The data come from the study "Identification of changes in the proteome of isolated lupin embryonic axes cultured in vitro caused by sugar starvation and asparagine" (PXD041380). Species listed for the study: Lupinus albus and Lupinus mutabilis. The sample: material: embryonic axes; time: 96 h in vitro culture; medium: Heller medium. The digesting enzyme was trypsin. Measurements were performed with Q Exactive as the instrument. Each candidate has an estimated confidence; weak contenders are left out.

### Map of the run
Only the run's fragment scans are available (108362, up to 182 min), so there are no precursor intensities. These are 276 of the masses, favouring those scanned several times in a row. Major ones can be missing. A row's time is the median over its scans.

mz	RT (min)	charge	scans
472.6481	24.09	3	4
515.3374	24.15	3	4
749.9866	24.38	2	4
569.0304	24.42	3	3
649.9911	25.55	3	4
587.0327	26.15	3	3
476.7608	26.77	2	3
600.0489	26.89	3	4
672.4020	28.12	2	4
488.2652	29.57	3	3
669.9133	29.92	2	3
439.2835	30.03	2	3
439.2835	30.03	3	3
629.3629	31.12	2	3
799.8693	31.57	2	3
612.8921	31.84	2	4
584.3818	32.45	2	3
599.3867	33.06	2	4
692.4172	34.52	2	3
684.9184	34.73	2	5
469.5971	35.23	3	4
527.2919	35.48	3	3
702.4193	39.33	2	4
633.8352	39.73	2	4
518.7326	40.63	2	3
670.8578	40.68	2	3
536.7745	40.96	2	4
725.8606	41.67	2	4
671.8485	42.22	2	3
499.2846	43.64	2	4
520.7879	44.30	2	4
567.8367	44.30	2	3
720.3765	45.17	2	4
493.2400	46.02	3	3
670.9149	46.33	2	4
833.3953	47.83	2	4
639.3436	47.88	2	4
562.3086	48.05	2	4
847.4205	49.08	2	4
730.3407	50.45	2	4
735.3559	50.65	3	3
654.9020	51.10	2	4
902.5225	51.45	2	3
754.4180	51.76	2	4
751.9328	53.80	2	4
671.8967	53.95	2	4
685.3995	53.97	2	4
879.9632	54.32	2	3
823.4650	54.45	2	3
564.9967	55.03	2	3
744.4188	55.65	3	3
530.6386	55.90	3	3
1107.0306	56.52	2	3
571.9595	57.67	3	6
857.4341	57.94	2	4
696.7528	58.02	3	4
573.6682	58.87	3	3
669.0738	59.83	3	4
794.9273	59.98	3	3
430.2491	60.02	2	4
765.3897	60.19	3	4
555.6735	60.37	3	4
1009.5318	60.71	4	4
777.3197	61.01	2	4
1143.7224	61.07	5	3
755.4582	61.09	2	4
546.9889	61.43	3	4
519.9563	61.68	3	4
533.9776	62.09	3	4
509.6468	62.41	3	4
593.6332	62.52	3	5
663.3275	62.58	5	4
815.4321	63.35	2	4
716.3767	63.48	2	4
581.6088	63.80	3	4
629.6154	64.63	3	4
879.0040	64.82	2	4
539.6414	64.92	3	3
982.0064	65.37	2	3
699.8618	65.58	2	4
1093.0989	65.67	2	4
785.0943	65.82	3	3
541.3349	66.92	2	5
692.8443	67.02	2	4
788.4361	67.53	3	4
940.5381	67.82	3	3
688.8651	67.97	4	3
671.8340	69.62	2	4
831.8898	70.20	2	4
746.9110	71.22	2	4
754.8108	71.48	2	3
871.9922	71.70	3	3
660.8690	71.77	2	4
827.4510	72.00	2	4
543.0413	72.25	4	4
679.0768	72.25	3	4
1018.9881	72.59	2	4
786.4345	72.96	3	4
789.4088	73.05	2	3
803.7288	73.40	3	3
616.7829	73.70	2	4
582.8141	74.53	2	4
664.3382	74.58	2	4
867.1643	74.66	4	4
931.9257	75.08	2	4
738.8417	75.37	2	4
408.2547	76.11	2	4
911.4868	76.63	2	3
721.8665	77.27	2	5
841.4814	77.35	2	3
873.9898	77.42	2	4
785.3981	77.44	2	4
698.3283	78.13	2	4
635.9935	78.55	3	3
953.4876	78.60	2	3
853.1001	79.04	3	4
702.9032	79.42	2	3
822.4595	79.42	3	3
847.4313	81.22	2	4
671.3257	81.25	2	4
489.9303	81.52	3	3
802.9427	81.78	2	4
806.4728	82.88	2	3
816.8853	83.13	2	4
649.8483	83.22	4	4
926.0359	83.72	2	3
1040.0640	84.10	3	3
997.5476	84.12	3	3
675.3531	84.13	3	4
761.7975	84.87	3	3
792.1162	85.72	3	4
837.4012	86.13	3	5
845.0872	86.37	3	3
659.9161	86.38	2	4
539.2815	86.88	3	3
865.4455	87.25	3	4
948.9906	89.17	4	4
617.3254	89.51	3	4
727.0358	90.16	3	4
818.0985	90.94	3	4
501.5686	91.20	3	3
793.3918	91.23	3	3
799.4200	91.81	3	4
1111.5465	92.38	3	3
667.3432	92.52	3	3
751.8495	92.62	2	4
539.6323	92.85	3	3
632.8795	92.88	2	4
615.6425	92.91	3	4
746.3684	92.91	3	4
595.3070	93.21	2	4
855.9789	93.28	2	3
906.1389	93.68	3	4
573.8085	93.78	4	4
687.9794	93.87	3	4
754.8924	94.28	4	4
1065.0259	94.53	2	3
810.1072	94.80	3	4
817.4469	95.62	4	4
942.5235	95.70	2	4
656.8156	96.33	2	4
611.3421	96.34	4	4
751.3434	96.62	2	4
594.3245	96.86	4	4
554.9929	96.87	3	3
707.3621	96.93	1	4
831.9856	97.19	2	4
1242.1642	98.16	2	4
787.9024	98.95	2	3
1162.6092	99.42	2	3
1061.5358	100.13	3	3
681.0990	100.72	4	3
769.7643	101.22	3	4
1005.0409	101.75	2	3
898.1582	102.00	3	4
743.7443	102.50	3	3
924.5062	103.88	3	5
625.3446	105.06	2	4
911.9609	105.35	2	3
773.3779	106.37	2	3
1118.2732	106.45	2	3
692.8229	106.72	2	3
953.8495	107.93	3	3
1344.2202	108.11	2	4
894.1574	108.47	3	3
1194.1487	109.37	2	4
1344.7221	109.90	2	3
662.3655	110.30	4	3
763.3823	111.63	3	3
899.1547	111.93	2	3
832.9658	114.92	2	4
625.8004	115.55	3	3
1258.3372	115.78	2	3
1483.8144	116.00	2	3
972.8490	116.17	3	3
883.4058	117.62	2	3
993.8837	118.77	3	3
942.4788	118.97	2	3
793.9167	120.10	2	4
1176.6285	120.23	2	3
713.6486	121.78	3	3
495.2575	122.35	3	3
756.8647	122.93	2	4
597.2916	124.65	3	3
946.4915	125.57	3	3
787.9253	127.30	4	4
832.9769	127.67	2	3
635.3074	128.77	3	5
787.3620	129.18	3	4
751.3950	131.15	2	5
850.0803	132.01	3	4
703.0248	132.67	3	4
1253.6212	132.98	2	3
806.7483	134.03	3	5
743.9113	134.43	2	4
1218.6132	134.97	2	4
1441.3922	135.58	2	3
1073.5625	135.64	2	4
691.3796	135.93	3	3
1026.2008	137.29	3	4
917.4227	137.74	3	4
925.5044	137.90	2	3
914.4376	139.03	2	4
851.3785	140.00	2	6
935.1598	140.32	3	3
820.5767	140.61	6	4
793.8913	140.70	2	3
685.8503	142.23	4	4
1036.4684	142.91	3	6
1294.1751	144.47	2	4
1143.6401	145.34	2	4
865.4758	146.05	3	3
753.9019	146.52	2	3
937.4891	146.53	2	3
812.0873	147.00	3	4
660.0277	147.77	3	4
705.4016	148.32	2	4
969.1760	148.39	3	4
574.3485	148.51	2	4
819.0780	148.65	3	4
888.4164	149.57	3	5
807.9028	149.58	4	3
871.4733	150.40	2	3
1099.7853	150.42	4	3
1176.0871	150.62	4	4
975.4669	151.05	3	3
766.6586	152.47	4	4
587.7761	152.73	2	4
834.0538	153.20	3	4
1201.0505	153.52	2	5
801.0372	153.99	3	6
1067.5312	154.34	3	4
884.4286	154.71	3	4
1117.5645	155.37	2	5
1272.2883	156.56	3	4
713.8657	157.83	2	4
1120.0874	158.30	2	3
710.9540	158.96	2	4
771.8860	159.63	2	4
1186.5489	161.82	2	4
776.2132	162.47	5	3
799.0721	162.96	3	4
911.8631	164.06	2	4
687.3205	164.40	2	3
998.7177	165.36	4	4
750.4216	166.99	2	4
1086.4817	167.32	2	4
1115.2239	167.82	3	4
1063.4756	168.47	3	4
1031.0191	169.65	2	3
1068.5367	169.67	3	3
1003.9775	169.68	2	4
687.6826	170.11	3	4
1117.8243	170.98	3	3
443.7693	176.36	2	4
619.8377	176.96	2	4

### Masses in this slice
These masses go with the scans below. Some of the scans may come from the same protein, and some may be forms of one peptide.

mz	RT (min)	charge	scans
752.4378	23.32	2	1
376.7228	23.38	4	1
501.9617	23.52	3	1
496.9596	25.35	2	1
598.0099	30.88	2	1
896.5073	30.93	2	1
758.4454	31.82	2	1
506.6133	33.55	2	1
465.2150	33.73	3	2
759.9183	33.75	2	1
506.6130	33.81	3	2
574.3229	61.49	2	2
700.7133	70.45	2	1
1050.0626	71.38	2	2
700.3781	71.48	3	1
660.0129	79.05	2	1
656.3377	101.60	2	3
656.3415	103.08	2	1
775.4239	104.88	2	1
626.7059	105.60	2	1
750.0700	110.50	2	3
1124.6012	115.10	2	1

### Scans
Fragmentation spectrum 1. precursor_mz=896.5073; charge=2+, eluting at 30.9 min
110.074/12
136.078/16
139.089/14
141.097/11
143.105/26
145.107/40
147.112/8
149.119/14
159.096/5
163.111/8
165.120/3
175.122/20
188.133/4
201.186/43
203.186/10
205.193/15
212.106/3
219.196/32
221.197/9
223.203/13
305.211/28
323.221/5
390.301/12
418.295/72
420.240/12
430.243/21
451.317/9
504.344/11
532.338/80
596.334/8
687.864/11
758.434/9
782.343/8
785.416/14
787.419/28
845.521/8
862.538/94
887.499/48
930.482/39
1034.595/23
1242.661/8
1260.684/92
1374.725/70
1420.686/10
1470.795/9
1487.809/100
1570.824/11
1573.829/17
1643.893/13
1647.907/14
Best match: [iTRAQ8plex]-LNPEGDK[iTRAQ8plex]PSAR 95%
Peak identities: y1 at 175.122; intact tag at 305.211; a1 at 390.301; b1 at 418.295; y4 at 430.243; a2 at 504.344; b2 at 532.338; y10++ at 687.864; b4 at 758.434; y5-NH3 at 845.521; y5 at 862.538; precursor-H2O++ at 887.499; b6 at 930.482; y7 at 1034.595; y9-H2O at 1242.661; y9 at 1260.684; y10 at 1374.725

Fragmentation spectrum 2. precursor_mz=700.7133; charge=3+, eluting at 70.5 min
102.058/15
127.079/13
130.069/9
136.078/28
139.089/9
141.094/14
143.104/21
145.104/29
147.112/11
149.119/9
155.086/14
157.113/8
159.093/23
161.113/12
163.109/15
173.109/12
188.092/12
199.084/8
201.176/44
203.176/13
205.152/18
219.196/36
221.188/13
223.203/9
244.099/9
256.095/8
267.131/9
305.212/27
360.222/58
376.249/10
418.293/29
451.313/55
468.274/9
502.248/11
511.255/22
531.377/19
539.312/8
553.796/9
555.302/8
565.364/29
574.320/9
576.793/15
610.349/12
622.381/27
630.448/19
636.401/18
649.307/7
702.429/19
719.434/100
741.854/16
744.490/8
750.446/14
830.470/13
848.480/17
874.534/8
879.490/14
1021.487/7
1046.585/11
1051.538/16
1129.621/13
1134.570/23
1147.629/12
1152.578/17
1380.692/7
Best match: [iTRAQ8plex]-FLANEGDTVEPGNK[iTRAQ8plex] selected as M+1 98%
Peak identities: intact tag at 305.212; y4++ at 360.222; y1 at 451.313; b2 at 565.364; y3 at 622.381; b3 at 636.401; y4 at 719.434; b4 at 750.446; y5-H2O at 830.470; y5 at 848.480; b5 at 879.490; b7 at 1051.538; b8-H2O at 1134.570; b8 at 1152.578; b10 at 1380.692

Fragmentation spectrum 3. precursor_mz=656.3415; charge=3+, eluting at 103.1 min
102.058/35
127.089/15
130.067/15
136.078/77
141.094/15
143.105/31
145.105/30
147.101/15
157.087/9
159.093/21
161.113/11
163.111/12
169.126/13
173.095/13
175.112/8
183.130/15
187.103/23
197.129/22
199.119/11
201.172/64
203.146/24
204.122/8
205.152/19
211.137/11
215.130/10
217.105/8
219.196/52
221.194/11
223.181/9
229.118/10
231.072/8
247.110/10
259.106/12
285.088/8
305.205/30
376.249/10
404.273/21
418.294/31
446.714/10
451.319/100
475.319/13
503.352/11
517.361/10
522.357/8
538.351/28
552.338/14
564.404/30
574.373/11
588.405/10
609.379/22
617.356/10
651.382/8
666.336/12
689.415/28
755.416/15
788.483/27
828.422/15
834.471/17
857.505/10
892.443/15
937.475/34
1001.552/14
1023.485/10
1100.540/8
Best match: [iTRAQ8plex]-LVGDVC[Methylthio]YEEASK[iTRAQ8plex] 99%
Peak identities: immonium Y at 136.078; b1 at 418.294; y1 at 451.319; b2 at 517.361; y2 at 538.351; y3 at 609.379; b4 at 689.415; b5 at 788.483; b6 at 937.475; b7 at 1100.540

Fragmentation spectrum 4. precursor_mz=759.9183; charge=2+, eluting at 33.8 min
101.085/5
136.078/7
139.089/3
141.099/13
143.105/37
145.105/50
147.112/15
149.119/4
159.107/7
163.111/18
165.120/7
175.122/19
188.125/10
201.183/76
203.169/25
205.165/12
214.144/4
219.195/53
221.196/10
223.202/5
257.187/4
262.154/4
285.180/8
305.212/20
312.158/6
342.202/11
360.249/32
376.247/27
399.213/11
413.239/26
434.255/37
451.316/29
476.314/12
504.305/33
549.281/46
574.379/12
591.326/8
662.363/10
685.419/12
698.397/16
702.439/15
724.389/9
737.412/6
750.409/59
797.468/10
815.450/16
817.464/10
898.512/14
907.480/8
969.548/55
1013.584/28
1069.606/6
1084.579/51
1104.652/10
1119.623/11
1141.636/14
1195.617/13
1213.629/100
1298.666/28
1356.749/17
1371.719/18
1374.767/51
Best match: [iTRAQ8plex]-EDATVSIVHSR selected as M+1 99%
Peak identities: y1 at 175.122; y2 at 262.154; intact tag at 305.212; y3 at 399.213; b1 at 434.255; b2 at 549.281; y6 at 698.397; precursor-H2O++ at 750.409; y7 at 797.468; y8 at 898.512; b6 at 907.480; y9 at 969.548; y10 at 1084.579; b8 at 1119.623

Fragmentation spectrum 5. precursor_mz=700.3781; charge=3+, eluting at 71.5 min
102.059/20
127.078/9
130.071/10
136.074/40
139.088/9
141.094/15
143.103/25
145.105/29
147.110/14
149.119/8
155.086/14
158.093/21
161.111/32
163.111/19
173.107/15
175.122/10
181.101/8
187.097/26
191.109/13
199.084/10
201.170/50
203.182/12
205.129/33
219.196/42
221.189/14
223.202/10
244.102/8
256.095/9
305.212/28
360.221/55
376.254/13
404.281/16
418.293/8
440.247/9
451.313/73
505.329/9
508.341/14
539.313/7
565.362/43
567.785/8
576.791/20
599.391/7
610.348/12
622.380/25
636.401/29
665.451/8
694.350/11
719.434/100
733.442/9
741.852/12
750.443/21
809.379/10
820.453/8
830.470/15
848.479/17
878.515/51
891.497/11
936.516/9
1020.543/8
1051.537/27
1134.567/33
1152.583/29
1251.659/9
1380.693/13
Best match: [iTRAQ8plex]-FLANEGDTVEPGNK[iTRAQ8plex] 98%
Peak identities: intact tag at 305.212; y4++ at 360.221; y1 at 451.313; b2 at 565.362; y3 at 622.380; b3 at 636.401; y4 at 719.434; b4 at 750.443; y5-H2O at 830.470; y5 at 848.479; b6 at 936.516; b7 at 1051.537; b8-H2O at 1134.567; b8 at 1152.583; b9 at 1251.659; b10 at 1380.693

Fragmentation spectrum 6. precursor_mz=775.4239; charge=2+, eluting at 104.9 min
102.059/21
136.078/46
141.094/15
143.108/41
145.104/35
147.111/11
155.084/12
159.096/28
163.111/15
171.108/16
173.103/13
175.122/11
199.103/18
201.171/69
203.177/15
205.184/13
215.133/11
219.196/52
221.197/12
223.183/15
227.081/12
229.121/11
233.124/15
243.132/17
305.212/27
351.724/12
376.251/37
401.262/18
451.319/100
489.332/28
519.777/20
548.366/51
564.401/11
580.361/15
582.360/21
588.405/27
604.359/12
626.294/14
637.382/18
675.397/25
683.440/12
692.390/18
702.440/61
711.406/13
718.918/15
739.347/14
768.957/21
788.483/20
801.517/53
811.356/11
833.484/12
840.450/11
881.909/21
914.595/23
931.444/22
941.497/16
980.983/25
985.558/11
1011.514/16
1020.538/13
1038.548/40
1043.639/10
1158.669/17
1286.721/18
Best match: no confident match
Part of the spectrum fits: [iTRAQ8plex]-ALVNVLEDQPTEEMK[iTRAQ8plex] (3+), giving y1 at 451.319; b2 at 489.332; y2 at 582.360; b3 at 588.405; b4 at 702.440; y3 at 711.406; b5 at 801.517; b6 at 914.595; y5 at 941.497; y6 at 1038.548; b7 at 1043.639; b8 at 1158.669; b9 at 1286.721

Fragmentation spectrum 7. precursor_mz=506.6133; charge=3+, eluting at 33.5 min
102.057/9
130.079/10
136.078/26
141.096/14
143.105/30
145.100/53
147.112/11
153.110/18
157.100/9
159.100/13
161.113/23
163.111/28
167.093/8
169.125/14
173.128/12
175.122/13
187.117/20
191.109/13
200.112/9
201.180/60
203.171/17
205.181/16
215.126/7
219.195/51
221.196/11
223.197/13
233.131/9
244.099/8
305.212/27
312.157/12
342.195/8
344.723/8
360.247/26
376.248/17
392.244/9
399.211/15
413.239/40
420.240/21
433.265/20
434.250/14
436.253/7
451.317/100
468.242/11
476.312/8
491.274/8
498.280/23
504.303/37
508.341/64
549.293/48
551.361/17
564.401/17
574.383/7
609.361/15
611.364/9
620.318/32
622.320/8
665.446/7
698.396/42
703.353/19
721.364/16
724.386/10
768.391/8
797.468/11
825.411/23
Best match: [iTRAQ8plex]-EDATVSIVHSR 99%
Peak identities: immonium E at 102.057; y1 at 175.122; y3++ at 200.112; intact tag at 305.212; y3 at 399.211; b1 at 434.250; y4 at 498.280; b2 at 549.293; y5 at 611.364; b3 at 620.318; y6 at 698.396; b4-H2O at 703.353; b4 at 721.364; y7 at 797.468

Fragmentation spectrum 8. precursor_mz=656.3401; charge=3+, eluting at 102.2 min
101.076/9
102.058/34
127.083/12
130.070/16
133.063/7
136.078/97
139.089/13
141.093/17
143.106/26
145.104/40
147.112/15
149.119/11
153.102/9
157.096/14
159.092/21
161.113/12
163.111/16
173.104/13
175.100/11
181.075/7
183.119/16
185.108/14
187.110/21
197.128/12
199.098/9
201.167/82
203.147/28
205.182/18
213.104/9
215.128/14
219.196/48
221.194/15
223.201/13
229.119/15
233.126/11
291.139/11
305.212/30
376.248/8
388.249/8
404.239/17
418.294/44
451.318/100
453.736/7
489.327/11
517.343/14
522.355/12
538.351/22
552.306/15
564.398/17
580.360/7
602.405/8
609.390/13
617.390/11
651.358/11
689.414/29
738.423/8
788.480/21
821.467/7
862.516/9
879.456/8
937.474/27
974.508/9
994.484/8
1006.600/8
The same precursor as scan 3. The peaks in common include that scan's b1, b4, b5, b6, y1, y2 and y3.
Best match: [iTRAQ8plex]-LVGDVC[Methylthio]YEEASK[iTRAQ8plex] 99%
Peak identities: immonium Y at 136.078; intact tag at 305.212; b1 at 418.294; y1 at 451.318; y2 at 538.351; y3 at 609.390; b4 at 689.414; y4 at 738.423; b5 at 788.480; b6 at 937.474

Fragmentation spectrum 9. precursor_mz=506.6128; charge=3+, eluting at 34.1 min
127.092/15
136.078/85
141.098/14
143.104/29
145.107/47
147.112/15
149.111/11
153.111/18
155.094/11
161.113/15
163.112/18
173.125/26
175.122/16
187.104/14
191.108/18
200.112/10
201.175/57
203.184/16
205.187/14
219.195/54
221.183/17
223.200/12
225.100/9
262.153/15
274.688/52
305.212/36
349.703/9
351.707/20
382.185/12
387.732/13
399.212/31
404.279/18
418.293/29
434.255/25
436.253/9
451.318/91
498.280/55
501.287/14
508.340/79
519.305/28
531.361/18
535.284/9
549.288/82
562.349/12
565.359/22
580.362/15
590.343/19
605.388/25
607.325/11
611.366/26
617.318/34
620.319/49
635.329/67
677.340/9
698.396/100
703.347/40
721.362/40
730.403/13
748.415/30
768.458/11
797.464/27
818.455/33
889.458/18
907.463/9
Same precursor as scan 7. The peaks in common include scan 7's b4, y1, y3, y3++, y4, y5, y6 and y7.
Best match: [iTRAQ8plex]-EDATVSIVHSR 99%
Peak identities: y1 at 175.122; y3++ at 200.112; y2 at 262.153; intact tag at 305.212; y6++ at 349.703; y3-NH3 at 382.185; y3 at 399.212; b1 at 434.255; y4 at 498.280; b2 at 549.288; y5 at 611.366; b3 at 620.319; y6 at 698.396; b4-H2O at 703.347; b4 at 721.362; y7 at 797.464; b6-H2O at 889.458; b6 at 907.463

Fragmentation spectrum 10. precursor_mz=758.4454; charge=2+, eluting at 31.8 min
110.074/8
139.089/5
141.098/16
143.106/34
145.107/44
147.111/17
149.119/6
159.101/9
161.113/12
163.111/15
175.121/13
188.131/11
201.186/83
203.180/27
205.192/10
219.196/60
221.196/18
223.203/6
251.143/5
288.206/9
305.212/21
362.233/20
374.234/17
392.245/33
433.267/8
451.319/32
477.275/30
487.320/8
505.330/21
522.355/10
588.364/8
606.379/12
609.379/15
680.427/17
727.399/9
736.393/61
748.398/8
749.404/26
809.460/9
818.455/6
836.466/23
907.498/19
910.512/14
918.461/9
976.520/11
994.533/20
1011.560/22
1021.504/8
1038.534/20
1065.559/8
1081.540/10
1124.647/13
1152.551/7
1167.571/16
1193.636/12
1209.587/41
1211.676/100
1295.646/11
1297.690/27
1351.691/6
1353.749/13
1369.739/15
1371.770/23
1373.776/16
Best match: [iTRAQ8plex]-SLTTEASAK[iTRAQ8plex] 99%
Peak identities: intact tag at 305.212; b1 at 392.245; y1 at 451.319; b2-H2O at 487.320; b2 at 505.330; y2 at 522.355; b3-H2O at 588.364; b3 at 606.379; y3 at 609.379; y4 at 680.427; y5 at 809.460; b5-H2O at 818.455; b5 at 836.466; b6 at 907.498; y6 at 910.512; b7-H2O at 976.520; b7 at 994.533; y7 at 1011.560; b8 at 1065.559; y8 at 1124.647

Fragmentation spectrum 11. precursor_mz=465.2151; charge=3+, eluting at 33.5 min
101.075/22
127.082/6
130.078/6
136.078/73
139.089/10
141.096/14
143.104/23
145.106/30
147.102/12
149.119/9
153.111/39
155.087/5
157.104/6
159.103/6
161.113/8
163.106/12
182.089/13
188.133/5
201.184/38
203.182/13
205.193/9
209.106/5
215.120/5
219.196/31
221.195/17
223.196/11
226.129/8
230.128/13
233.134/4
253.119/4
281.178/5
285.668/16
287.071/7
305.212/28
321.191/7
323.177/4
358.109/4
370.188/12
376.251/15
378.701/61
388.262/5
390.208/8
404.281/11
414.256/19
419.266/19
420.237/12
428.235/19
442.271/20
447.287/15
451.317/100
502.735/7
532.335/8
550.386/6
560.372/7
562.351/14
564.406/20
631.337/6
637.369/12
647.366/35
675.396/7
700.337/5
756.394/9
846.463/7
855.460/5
Best match: [iTRAQ8plex]-HQADVC[Methylthio]HAY 99%
Peak identities: immonium Y at 136.078; y2 at 253.119; b2++ at 285.668; intact tag at 305.212; b3++ at 321.191; b4-NH3++ at 370.188; b4++ at 378.701; b5++ at 428.235; b1 at 442.271; b6++ at 502.735; b4 at 756.394; b5 at 855.460

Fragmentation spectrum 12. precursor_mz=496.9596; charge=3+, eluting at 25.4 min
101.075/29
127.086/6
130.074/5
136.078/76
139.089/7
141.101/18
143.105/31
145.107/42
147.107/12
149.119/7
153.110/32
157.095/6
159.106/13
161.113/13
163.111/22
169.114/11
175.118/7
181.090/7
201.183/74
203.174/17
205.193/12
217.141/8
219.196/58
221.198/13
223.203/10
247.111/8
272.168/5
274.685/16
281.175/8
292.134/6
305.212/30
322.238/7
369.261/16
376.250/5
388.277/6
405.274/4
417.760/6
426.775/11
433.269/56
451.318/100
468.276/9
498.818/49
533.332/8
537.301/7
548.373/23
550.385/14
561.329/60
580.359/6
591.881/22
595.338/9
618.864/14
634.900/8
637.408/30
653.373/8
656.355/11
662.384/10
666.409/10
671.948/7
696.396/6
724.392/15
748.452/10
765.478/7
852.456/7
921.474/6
Best match: [iTRAQ8plex]-QQYQSVK[iTRAQ8plex] 99%
Peak identities: immonium Y at 136.078; intact tag at 305.212; a1 at 405.274; b1 at 433.269; y1 at 451.318; a2 at 533.332; y2 at 550.385; b2 at 561.329; a3 at 696.396; b3 at 724.392; y4-NH3 at 748.452; y4 at 765.478; b4 at 852.456; b5-H2O at 921.474

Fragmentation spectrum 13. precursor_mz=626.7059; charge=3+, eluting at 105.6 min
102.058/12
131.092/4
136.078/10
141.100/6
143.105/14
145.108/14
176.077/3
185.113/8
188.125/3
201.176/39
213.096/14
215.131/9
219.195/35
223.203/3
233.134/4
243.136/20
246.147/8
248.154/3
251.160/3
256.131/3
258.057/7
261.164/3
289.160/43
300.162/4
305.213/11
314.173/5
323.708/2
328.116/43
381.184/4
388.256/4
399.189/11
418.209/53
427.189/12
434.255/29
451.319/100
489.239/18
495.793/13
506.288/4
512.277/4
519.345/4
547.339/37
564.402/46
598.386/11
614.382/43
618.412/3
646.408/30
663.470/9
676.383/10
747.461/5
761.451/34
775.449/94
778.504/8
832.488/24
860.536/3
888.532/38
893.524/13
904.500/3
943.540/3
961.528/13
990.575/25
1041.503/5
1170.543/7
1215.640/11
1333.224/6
Best match: [iTRAQ8plex]-EIVEIPDDVLK[iTRAQ8plex] 99%
Peak identities: EI internal at 243.136; intact tag at 305.213; PDD internal at 328.116; b1 at 434.255; y1 at 451.319; y6++ at 495.793; a2 at 519.345; b2 at 547.339; y2 at 564.402; a3 at 618.412; b3 at 646.408; y3 at 663.470; b4 at 775.449; y4 at 778.504; a5 at 860.536; b5 at 888.532; y5 at 893.524; y6 at 990.575; b8 at 1215.640

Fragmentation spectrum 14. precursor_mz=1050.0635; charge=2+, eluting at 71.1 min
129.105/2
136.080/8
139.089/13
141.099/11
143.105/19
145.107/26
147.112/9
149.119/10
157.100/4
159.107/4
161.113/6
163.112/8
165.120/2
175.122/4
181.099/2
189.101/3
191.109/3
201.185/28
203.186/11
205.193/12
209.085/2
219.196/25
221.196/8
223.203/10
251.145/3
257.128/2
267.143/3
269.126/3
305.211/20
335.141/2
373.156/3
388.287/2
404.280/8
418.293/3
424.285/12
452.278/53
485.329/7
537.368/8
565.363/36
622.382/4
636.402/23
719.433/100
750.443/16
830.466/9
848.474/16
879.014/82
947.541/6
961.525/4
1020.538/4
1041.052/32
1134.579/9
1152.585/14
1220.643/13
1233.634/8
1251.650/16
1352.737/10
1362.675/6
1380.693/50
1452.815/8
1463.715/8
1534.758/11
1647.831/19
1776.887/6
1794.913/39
Same neutral mass as scan 5, in a different charge state and at about the same time. The peaks in common include that scan's b3, b4, b8, b9, b10, y3, y4 and y5.
Best match: [iTRAQ8plex]-FLANEGDTVEPGNK[iTRAQ8plex] 99%
Peak identities: intact tag at 305.211; a1 at 424.285; b1 at 452.278; a2 at 537.368; b2 at 565.363; y3 at 622.382; b3 at 636.402; y4 at 719.433; b4 at 750.443; y5-H2O at 830.466; y5 at 848.474; y6 at 947.541; precursor-H2O++ at 1041.052; b8-H2O at 1134.579; b8 at 1152.585; y9 at 1220.643; b9-H2O at 1233.634; b9 at 1251.650; b10-H2O at 1362.675; b10 at 1380.693; y11 at 1463.715; b12 at 1534.758; y13 at 1647.831

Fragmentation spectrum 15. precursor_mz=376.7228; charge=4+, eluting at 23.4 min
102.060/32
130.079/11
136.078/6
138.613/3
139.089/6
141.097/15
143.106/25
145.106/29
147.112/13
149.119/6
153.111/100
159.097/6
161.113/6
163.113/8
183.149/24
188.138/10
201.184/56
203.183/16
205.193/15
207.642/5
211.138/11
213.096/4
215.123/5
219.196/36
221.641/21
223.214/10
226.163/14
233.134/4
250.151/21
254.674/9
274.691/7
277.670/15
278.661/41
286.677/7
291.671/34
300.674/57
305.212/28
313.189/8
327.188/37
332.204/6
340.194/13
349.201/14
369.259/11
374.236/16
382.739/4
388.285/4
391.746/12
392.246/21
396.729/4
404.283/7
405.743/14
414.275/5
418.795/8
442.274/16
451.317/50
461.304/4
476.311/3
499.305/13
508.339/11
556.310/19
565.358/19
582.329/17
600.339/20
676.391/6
Best match: [iTRAQ8plex]-HGTPLEGGK[iTRAQ8plex] 99%
Peak identities: b1++ at 221.641; y1++ at 226.163; b2++ at 250.151; y2++ at 254.674; b3-H2O++ at 291.671; b3++ at 300.674; intact tag at 305.212; b4-H2O++ at 340.194; b4++ at 349.201; b5++ at 405.743; a1 at 414.275; b1 at 442.274; y1 at 451.317; y2 at 508.339; y3 at 565.358; b3-H2O at 582.329; b3 at 600.339; y4-H2O at 676.391

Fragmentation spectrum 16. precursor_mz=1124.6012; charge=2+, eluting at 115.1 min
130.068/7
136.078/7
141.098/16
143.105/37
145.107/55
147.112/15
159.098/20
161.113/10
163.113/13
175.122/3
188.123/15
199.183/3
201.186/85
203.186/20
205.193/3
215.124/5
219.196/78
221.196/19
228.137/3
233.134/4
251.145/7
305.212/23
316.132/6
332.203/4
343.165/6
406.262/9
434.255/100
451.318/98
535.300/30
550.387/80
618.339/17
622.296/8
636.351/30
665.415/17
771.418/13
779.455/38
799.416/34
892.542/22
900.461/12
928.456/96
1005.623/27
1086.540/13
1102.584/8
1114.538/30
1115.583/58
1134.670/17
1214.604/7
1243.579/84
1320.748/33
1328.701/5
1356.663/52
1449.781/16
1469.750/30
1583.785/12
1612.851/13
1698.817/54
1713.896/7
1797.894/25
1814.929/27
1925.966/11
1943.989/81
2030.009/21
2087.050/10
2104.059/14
Best match: [iTRAQ8plex]-ETTYEWELLNDVK[iTRAQ8plex] 99%
Peak identities: immonium Y at 136.078; intact tag at 305.212; EW internal at 316.132; a1 at 406.262; b1 at 434.255; y1 at 451.318; b2 at 535.300; y2 at 550.387; b3-H2O at 618.339; b3 at 636.351; y3 at 665.415; a4 at 771.418; y4 at 779.455; b4 at 799.416; y5 at 892.542; a5 at 900.461; b5 at 928.456; y6 at 1005.623; a6 at 1086.540; b6 at 1114.538; y7 at 1134.670; b7 at 1243.579; y8 at 1320.748; b8 at 1356.663; y9 at 1449.781; b9 at 1469.750; b10 at 1583.785; y10 at 1612.851; b11 at 1698.817; y11 at 1713.896; b12 at 1797.894; y12 at 1814.929

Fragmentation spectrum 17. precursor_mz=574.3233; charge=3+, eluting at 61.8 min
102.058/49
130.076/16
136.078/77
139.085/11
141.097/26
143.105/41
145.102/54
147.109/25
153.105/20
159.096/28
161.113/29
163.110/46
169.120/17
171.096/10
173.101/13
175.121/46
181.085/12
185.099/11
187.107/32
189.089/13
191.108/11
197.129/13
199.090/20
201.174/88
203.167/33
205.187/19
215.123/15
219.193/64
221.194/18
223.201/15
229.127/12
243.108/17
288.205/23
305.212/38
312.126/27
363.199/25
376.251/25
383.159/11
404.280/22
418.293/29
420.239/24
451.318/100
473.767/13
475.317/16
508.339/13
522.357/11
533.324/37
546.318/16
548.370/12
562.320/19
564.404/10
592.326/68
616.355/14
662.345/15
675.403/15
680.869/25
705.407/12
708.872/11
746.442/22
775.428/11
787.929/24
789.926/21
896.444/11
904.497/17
Best match: [iTRAQ8plex]-QIRDEITAEVSR 90%
Peak identities: y1 at 175.121; intact tag at 305.212; b5++ at 473.767; b8++ at 616.355; y6 at 662.345; b9++ at 680.869; y7 at 775.428

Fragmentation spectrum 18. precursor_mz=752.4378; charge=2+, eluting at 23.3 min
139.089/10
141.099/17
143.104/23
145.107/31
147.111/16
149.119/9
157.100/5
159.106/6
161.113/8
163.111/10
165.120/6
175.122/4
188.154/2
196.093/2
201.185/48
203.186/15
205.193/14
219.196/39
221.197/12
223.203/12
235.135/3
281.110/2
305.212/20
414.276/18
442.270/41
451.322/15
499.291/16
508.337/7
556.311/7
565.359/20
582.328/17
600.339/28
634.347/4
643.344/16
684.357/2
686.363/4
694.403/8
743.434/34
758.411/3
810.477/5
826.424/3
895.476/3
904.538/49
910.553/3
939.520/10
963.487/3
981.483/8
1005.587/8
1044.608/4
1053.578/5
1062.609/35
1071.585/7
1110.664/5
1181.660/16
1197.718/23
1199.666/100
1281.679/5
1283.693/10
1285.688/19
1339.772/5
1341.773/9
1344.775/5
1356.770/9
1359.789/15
The same neutral mass as scan 15, at another charge and at about the same time. Shared peaks include scan 15's b1, b3, y1, y2 and y3.
Best match: [iTRAQ8plex]-HGTPLEGGK[iTRAQ8plex] 99%
Peak identities: intact tag at 305.212; a1 at 414.276; b1 at 442.270; y1 at 451.322; b2 at 499.291; y2 at 508.337; y3 at 565.359; b3-H2O at 582.328; b3 at 600.339; y4 at 694.403; precursor-H2O++ at 743.434; b5 at 810.477; y6 at 904.538; b6 at 939.520; y7 at 1005.587; y8-H2O at 1044.608; y8 at 1062.609

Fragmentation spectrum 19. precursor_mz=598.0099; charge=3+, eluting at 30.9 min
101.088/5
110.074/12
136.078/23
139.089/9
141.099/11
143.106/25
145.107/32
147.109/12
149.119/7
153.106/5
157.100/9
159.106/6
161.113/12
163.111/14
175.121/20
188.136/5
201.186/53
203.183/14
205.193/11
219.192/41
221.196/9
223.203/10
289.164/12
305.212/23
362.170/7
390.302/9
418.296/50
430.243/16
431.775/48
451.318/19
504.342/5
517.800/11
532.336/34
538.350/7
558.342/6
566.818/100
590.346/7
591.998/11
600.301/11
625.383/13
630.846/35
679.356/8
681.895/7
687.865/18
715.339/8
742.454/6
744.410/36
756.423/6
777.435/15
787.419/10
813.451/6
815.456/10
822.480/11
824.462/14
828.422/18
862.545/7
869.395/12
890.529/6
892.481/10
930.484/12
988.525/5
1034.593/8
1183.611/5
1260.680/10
Same neutral mass as scan 1, in a different charge state and at about the same time. Recurring here: that scan's b2, b6, y1, y4, y5, y7, y9 and y10++.
Best match: [iTRAQ8plex]-LNPEGDK[iTRAQ8plex]PSAR 99%
Peak identities: y1 at 175.121; intact tag at 305.212; a1 at 390.302; b1 at 418.296; y4 at 430.243; y5++ at 431.775; a2 at 504.342; y7++ at 517.800; b2 at 532.336; precursor-H2O+++ at 591.998; y9++ at 630.846; y10-NH3++ at 679.356; b7++ at 681.895; y10++ at 687.865; b5 at 815.456; y5 at 862.545; b6 at 930.484; y7 at 1034.593; y9 at 1260.680

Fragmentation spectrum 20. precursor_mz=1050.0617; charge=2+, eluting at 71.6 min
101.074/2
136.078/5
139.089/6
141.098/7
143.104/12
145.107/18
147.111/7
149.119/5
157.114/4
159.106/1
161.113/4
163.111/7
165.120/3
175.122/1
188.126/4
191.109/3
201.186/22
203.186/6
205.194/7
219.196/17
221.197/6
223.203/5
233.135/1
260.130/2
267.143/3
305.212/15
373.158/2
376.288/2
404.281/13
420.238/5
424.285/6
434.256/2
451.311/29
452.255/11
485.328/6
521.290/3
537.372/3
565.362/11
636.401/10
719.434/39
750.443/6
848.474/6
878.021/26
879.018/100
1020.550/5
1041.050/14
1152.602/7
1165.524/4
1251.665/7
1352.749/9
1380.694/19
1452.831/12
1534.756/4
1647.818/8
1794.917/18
Same precursor as scan 14. The peaks in common include that scan's b3, b4, b9, b10, b12, y4, y5 and y13.
Best match: [iTRAQ8plex]-FLANEGDTVEPGNK[iTRAQ8plex] 99%
Peak identities: intact tag at 305.212; a1 at 424.285; y1 at 451.311; a2 at 537.372; b2 at 565.362; b3 at 636.401; y4 at 719.434; b4 at 750.443; y5 at 848.474; precursor-H2O++ at 1041.050; b9 at 1251.665; b10 at 1380.694; b12 at 1534.756; y13 at 1647.818

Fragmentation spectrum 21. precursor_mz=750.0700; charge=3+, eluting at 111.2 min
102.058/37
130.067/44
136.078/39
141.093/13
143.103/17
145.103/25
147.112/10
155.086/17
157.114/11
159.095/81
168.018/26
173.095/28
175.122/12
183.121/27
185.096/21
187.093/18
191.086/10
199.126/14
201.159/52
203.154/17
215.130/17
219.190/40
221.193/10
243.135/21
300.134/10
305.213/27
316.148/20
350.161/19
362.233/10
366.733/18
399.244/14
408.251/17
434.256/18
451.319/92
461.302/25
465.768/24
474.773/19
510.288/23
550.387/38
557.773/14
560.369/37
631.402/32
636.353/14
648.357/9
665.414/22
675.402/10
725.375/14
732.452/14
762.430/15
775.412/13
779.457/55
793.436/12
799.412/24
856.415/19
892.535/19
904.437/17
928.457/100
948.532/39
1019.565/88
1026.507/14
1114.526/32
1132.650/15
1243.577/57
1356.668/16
Same neutral mass as scan 16, in a different charge state, but 4 min earlier. Recurring here: that scan's b5, b7, b8, y1, y2, y3, y4 and y5.
Best match: [iTRAQ8plex]-ETTYEWELLNDVK[iTRAQ8plex] 99%
Peak identities: immonium Y at 136.078; intact tag at 305.213; b1 at 434.256; y1 at 451.319; y2 at 550.387; b3 at 636.353; y3 at 665.414; y4-NH3 at 762.430; y4 at 779.457; b4 at 799.412; y5 at 892.535; b5 at 928.457; b7 at 1243.577; b8 at 1356.668

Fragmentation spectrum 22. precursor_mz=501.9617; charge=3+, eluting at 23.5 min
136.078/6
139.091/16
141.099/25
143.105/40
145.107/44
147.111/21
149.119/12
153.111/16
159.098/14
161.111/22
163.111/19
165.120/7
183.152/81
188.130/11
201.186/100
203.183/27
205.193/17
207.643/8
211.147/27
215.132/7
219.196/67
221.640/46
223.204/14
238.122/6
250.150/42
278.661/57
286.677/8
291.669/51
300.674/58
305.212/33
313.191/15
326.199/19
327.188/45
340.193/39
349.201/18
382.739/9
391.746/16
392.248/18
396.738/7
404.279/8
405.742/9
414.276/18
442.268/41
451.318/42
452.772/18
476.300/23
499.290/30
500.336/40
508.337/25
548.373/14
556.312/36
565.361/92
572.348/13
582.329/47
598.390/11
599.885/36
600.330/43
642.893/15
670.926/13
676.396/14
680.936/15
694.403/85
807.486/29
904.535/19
Same neutral mass as scan 15, in a different charge state and at about the same time. Recurring here: that scan's b2++, b3, b3++, b4++, b5++, y1, y2 and y3.
Best match: [iTRAQ8plex]-HGTPLEGGK[iTRAQ8plex] 99%
Peak identities: b1++ at 221.640; b2++ at 250.150; b3-H2O++ at 291.669; b3++ at 300.674; intact tag at 305.212; b4-H2O++ at 340.193; b4++ at 349.201; b5-H2O++ at 396.738; b5++ at 405.742; a1 at 414.276; b1 at 442.268; y1 at 451.318; y6++ at 452.772; b2 at 499.290; y2 at 508.337; y3 at 565.361; a3 at 572.348; b3-H2O at 582.329; b3 at 600.330; y4-H2O at 676.396; y4 at 694.403; y5 at 807.486; y6 at 904.535

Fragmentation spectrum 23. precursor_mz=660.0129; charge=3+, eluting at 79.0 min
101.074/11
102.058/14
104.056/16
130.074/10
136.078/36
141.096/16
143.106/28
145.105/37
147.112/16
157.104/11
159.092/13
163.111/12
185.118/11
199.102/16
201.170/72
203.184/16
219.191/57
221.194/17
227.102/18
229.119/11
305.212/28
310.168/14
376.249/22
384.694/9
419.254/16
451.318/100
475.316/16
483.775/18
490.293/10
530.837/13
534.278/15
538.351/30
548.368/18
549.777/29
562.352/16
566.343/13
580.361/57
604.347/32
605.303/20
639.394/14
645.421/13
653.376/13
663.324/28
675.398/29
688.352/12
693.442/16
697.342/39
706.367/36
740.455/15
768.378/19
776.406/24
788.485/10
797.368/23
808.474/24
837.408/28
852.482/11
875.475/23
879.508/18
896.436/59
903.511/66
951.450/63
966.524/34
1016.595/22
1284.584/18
Best match: [iTRAQ8plex]-NADTMNFADIEK[iTRAQ8plex] selected as M+1 99%
Peak identities: intact tag at 305.212; b1 at 419.254; y1 at 451.318; b2 at 490.293; y2-H2O at 562.352; y2 at 580.361; b4-H2O at 688.352; y3 at 693.442; b4 at 706.367; y4 at 808.474; b5 at 837.408; y5 at 879.508; b6 at 951.450; b9 at 1284.584

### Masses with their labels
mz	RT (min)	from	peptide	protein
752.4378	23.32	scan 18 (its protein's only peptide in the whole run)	[iTRAQ8plex]-HGTPLEGGK[iTRAQ8plex]	Uncharacterized protein (A0A6A5NQJ3) (rests on one peptide)
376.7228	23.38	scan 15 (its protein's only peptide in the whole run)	[iTRAQ8plex]-HGTPLEGGK[iTRAQ8plex]	Uncharacterized protein (A0A6A5NQJ3) (rests on one peptide)
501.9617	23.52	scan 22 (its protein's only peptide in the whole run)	[iTRAQ8plex]-HGTPLEGGK[iTRAQ8plex]	Uncharacterized protein (A0A6A5NQJ3) (rests on one peptide)
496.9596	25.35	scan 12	[iTRAQ8plex]-QQYQSVK[iTRAQ8plex]	Legumain (A0A6A4QIC4)
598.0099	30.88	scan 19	[iTRAQ8plex]-LNPEGDK[iTRAQ8plex]PSAR	protein-serine/threonine phosphatase (A0A6A4QYN8)
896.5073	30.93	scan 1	[iTRAQ8plex]-LNPEGDK[iTRAQ8plex]PSAR	protein-serine/threonine phosphatase (A0A6A4QYN8)
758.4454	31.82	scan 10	[iTRAQ8plex]-SLTTEASAK[iTRAQ8plex]	Putative methylenetetrahydrofolate dehydrogenase (NADP(+)), Methenyltetrahydrofolate cyclohydrolase (A0A6A4QPV7)
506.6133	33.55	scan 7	[iTRAQ8plex]-EDATVSIVHSR	Putative methylenetetrahydrofolate dehydrogenase (NADP(+)), Methenyltetrahydrofolate cyclohydrolase (A0A6A4QPV7)
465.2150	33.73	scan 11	[iTRAQ8plex]-HQADVC[Methylthio]HAY	Legumain (A0A6A4QIC4)
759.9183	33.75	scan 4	[iTRAQ8plex]-EDATVSIVHSR selected as M+1	Putative methylenetetrahydrofolate dehydrogenase (NADP(+)), Methenyltetrahydrofolate cyclohydrolase (A0A6A4QPV7)
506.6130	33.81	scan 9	[iTRAQ8plex]-EDATVSIVHSR	Putative methylenetetrahydrofolate dehydrogenase (NADP(+)), Methenyltetrahydrofolate cyclohydrolase (A0A6A4QPV7)
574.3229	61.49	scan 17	[iTRAQ8plex]-QIRDEITAEVSR	Putative methylenetetrahydrofolate dehydrogenase (NADP(+)), Methenyltetrahydrofolate cyclohydrolase (A0A6A4QPV7)
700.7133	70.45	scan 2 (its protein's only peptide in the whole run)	[iTRAQ8plex]-FLANEGDTVEPGNK[iTRAQ8plex] selected as M+1	dihydrolipoyllysine-residue succinyltransferase (A0A6A4P4G2) (rests on one peptide)
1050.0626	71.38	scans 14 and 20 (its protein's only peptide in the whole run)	[iTRAQ8plex]-FLANEGDTVEPGNK[iTRAQ8plex]	dihydrolipoyllysine-residue succinyltransferase (A0A6A4P4G2) (rests on one peptide)
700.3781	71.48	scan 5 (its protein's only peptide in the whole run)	[iTRAQ8plex]-FLANEGDTVEPGNK[iTRAQ8plex]	dihydrolipoyllysine-residue succinyltransferase (A0A6A4P4G2) (rests on one peptide)
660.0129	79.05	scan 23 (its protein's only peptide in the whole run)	[iTRAQ8plex]-NADTMNFADIEK[iTRAQ8plex] selected as M+1	dihydrolipoyllysine-residue succinyltransferase (A0A6A4P4G2) (rests on one peptide)
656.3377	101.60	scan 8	[iTRAQ8plex]-LVGDVC[Methylthio]YEEASK[iTRAQ8plex]	Putative methylenetetrahydrofolate dehydrogenase (NADP(+)), Methenyltetrahydrofolate cyclohydrolase (A0A6A4QPV7)
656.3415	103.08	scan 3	[iTRAQ8plex]-LVGDVC[Methylthio]YEEASK[iTRAQ8plex]	Putative methylenetetrahydrofolate dehydrogenase (NADP(+)), Methenyltetrahydrofolate cyclohydrolase (A0A6A4QPV7)
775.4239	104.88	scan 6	unassigned	-
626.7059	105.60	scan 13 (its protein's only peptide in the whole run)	[iTRAQ8plex]-EIVEIPDDVLK[iTRAQ8plex]	Putative initiation factor eIF-4 gamma, MA3 (A0A6A4Q854) (rests on one peptide)
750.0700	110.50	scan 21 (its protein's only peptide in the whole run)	[iTRAQ8plex]-ETTYEWELLNDVK[iTRAQ8plex]	Endoplasmin homolog (A0A6A4Q7E1) (rests on one peptide)
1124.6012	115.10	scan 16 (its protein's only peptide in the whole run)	[iTRAQ8plex]-ETTYEWELLNDVK[iTRAQ8plex]	Endoplasmin homolog (A0A6A4Q7E1) (rests on one peptide)

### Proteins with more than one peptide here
- Scans 2, 5, 14, 20 and 23: 2 peptides of dihydrolipoyllysine-residue succinyltransferase (Lalb_Chr17g0348601, A0A6A4P4G2, Lupinus albus). These scans cover residues 186-199 and 380-391 of its 499 residues.
- Scans 3, 4, 7, 8, 9, 10 and 17: 4 peptides of Putative methylenetetrahydrofolate dehydrogenase (NADP(+)), Methenyltetrahydrofolate cyclohydrolase (Lalb_Chr04g0256731, A0A6A4QPV7, Lupinus albus). These scans cover residues 66-74, 84-95, 254-264 and 318-329 of its 364 residues.
- Scans 11 and 12: 2 peptides of Legumain (Lalb_Chr05g0225181, A0A6A4QIC4, Lupinus albus). These scans cover residues 72-80 and 288-294 of its 491 residues.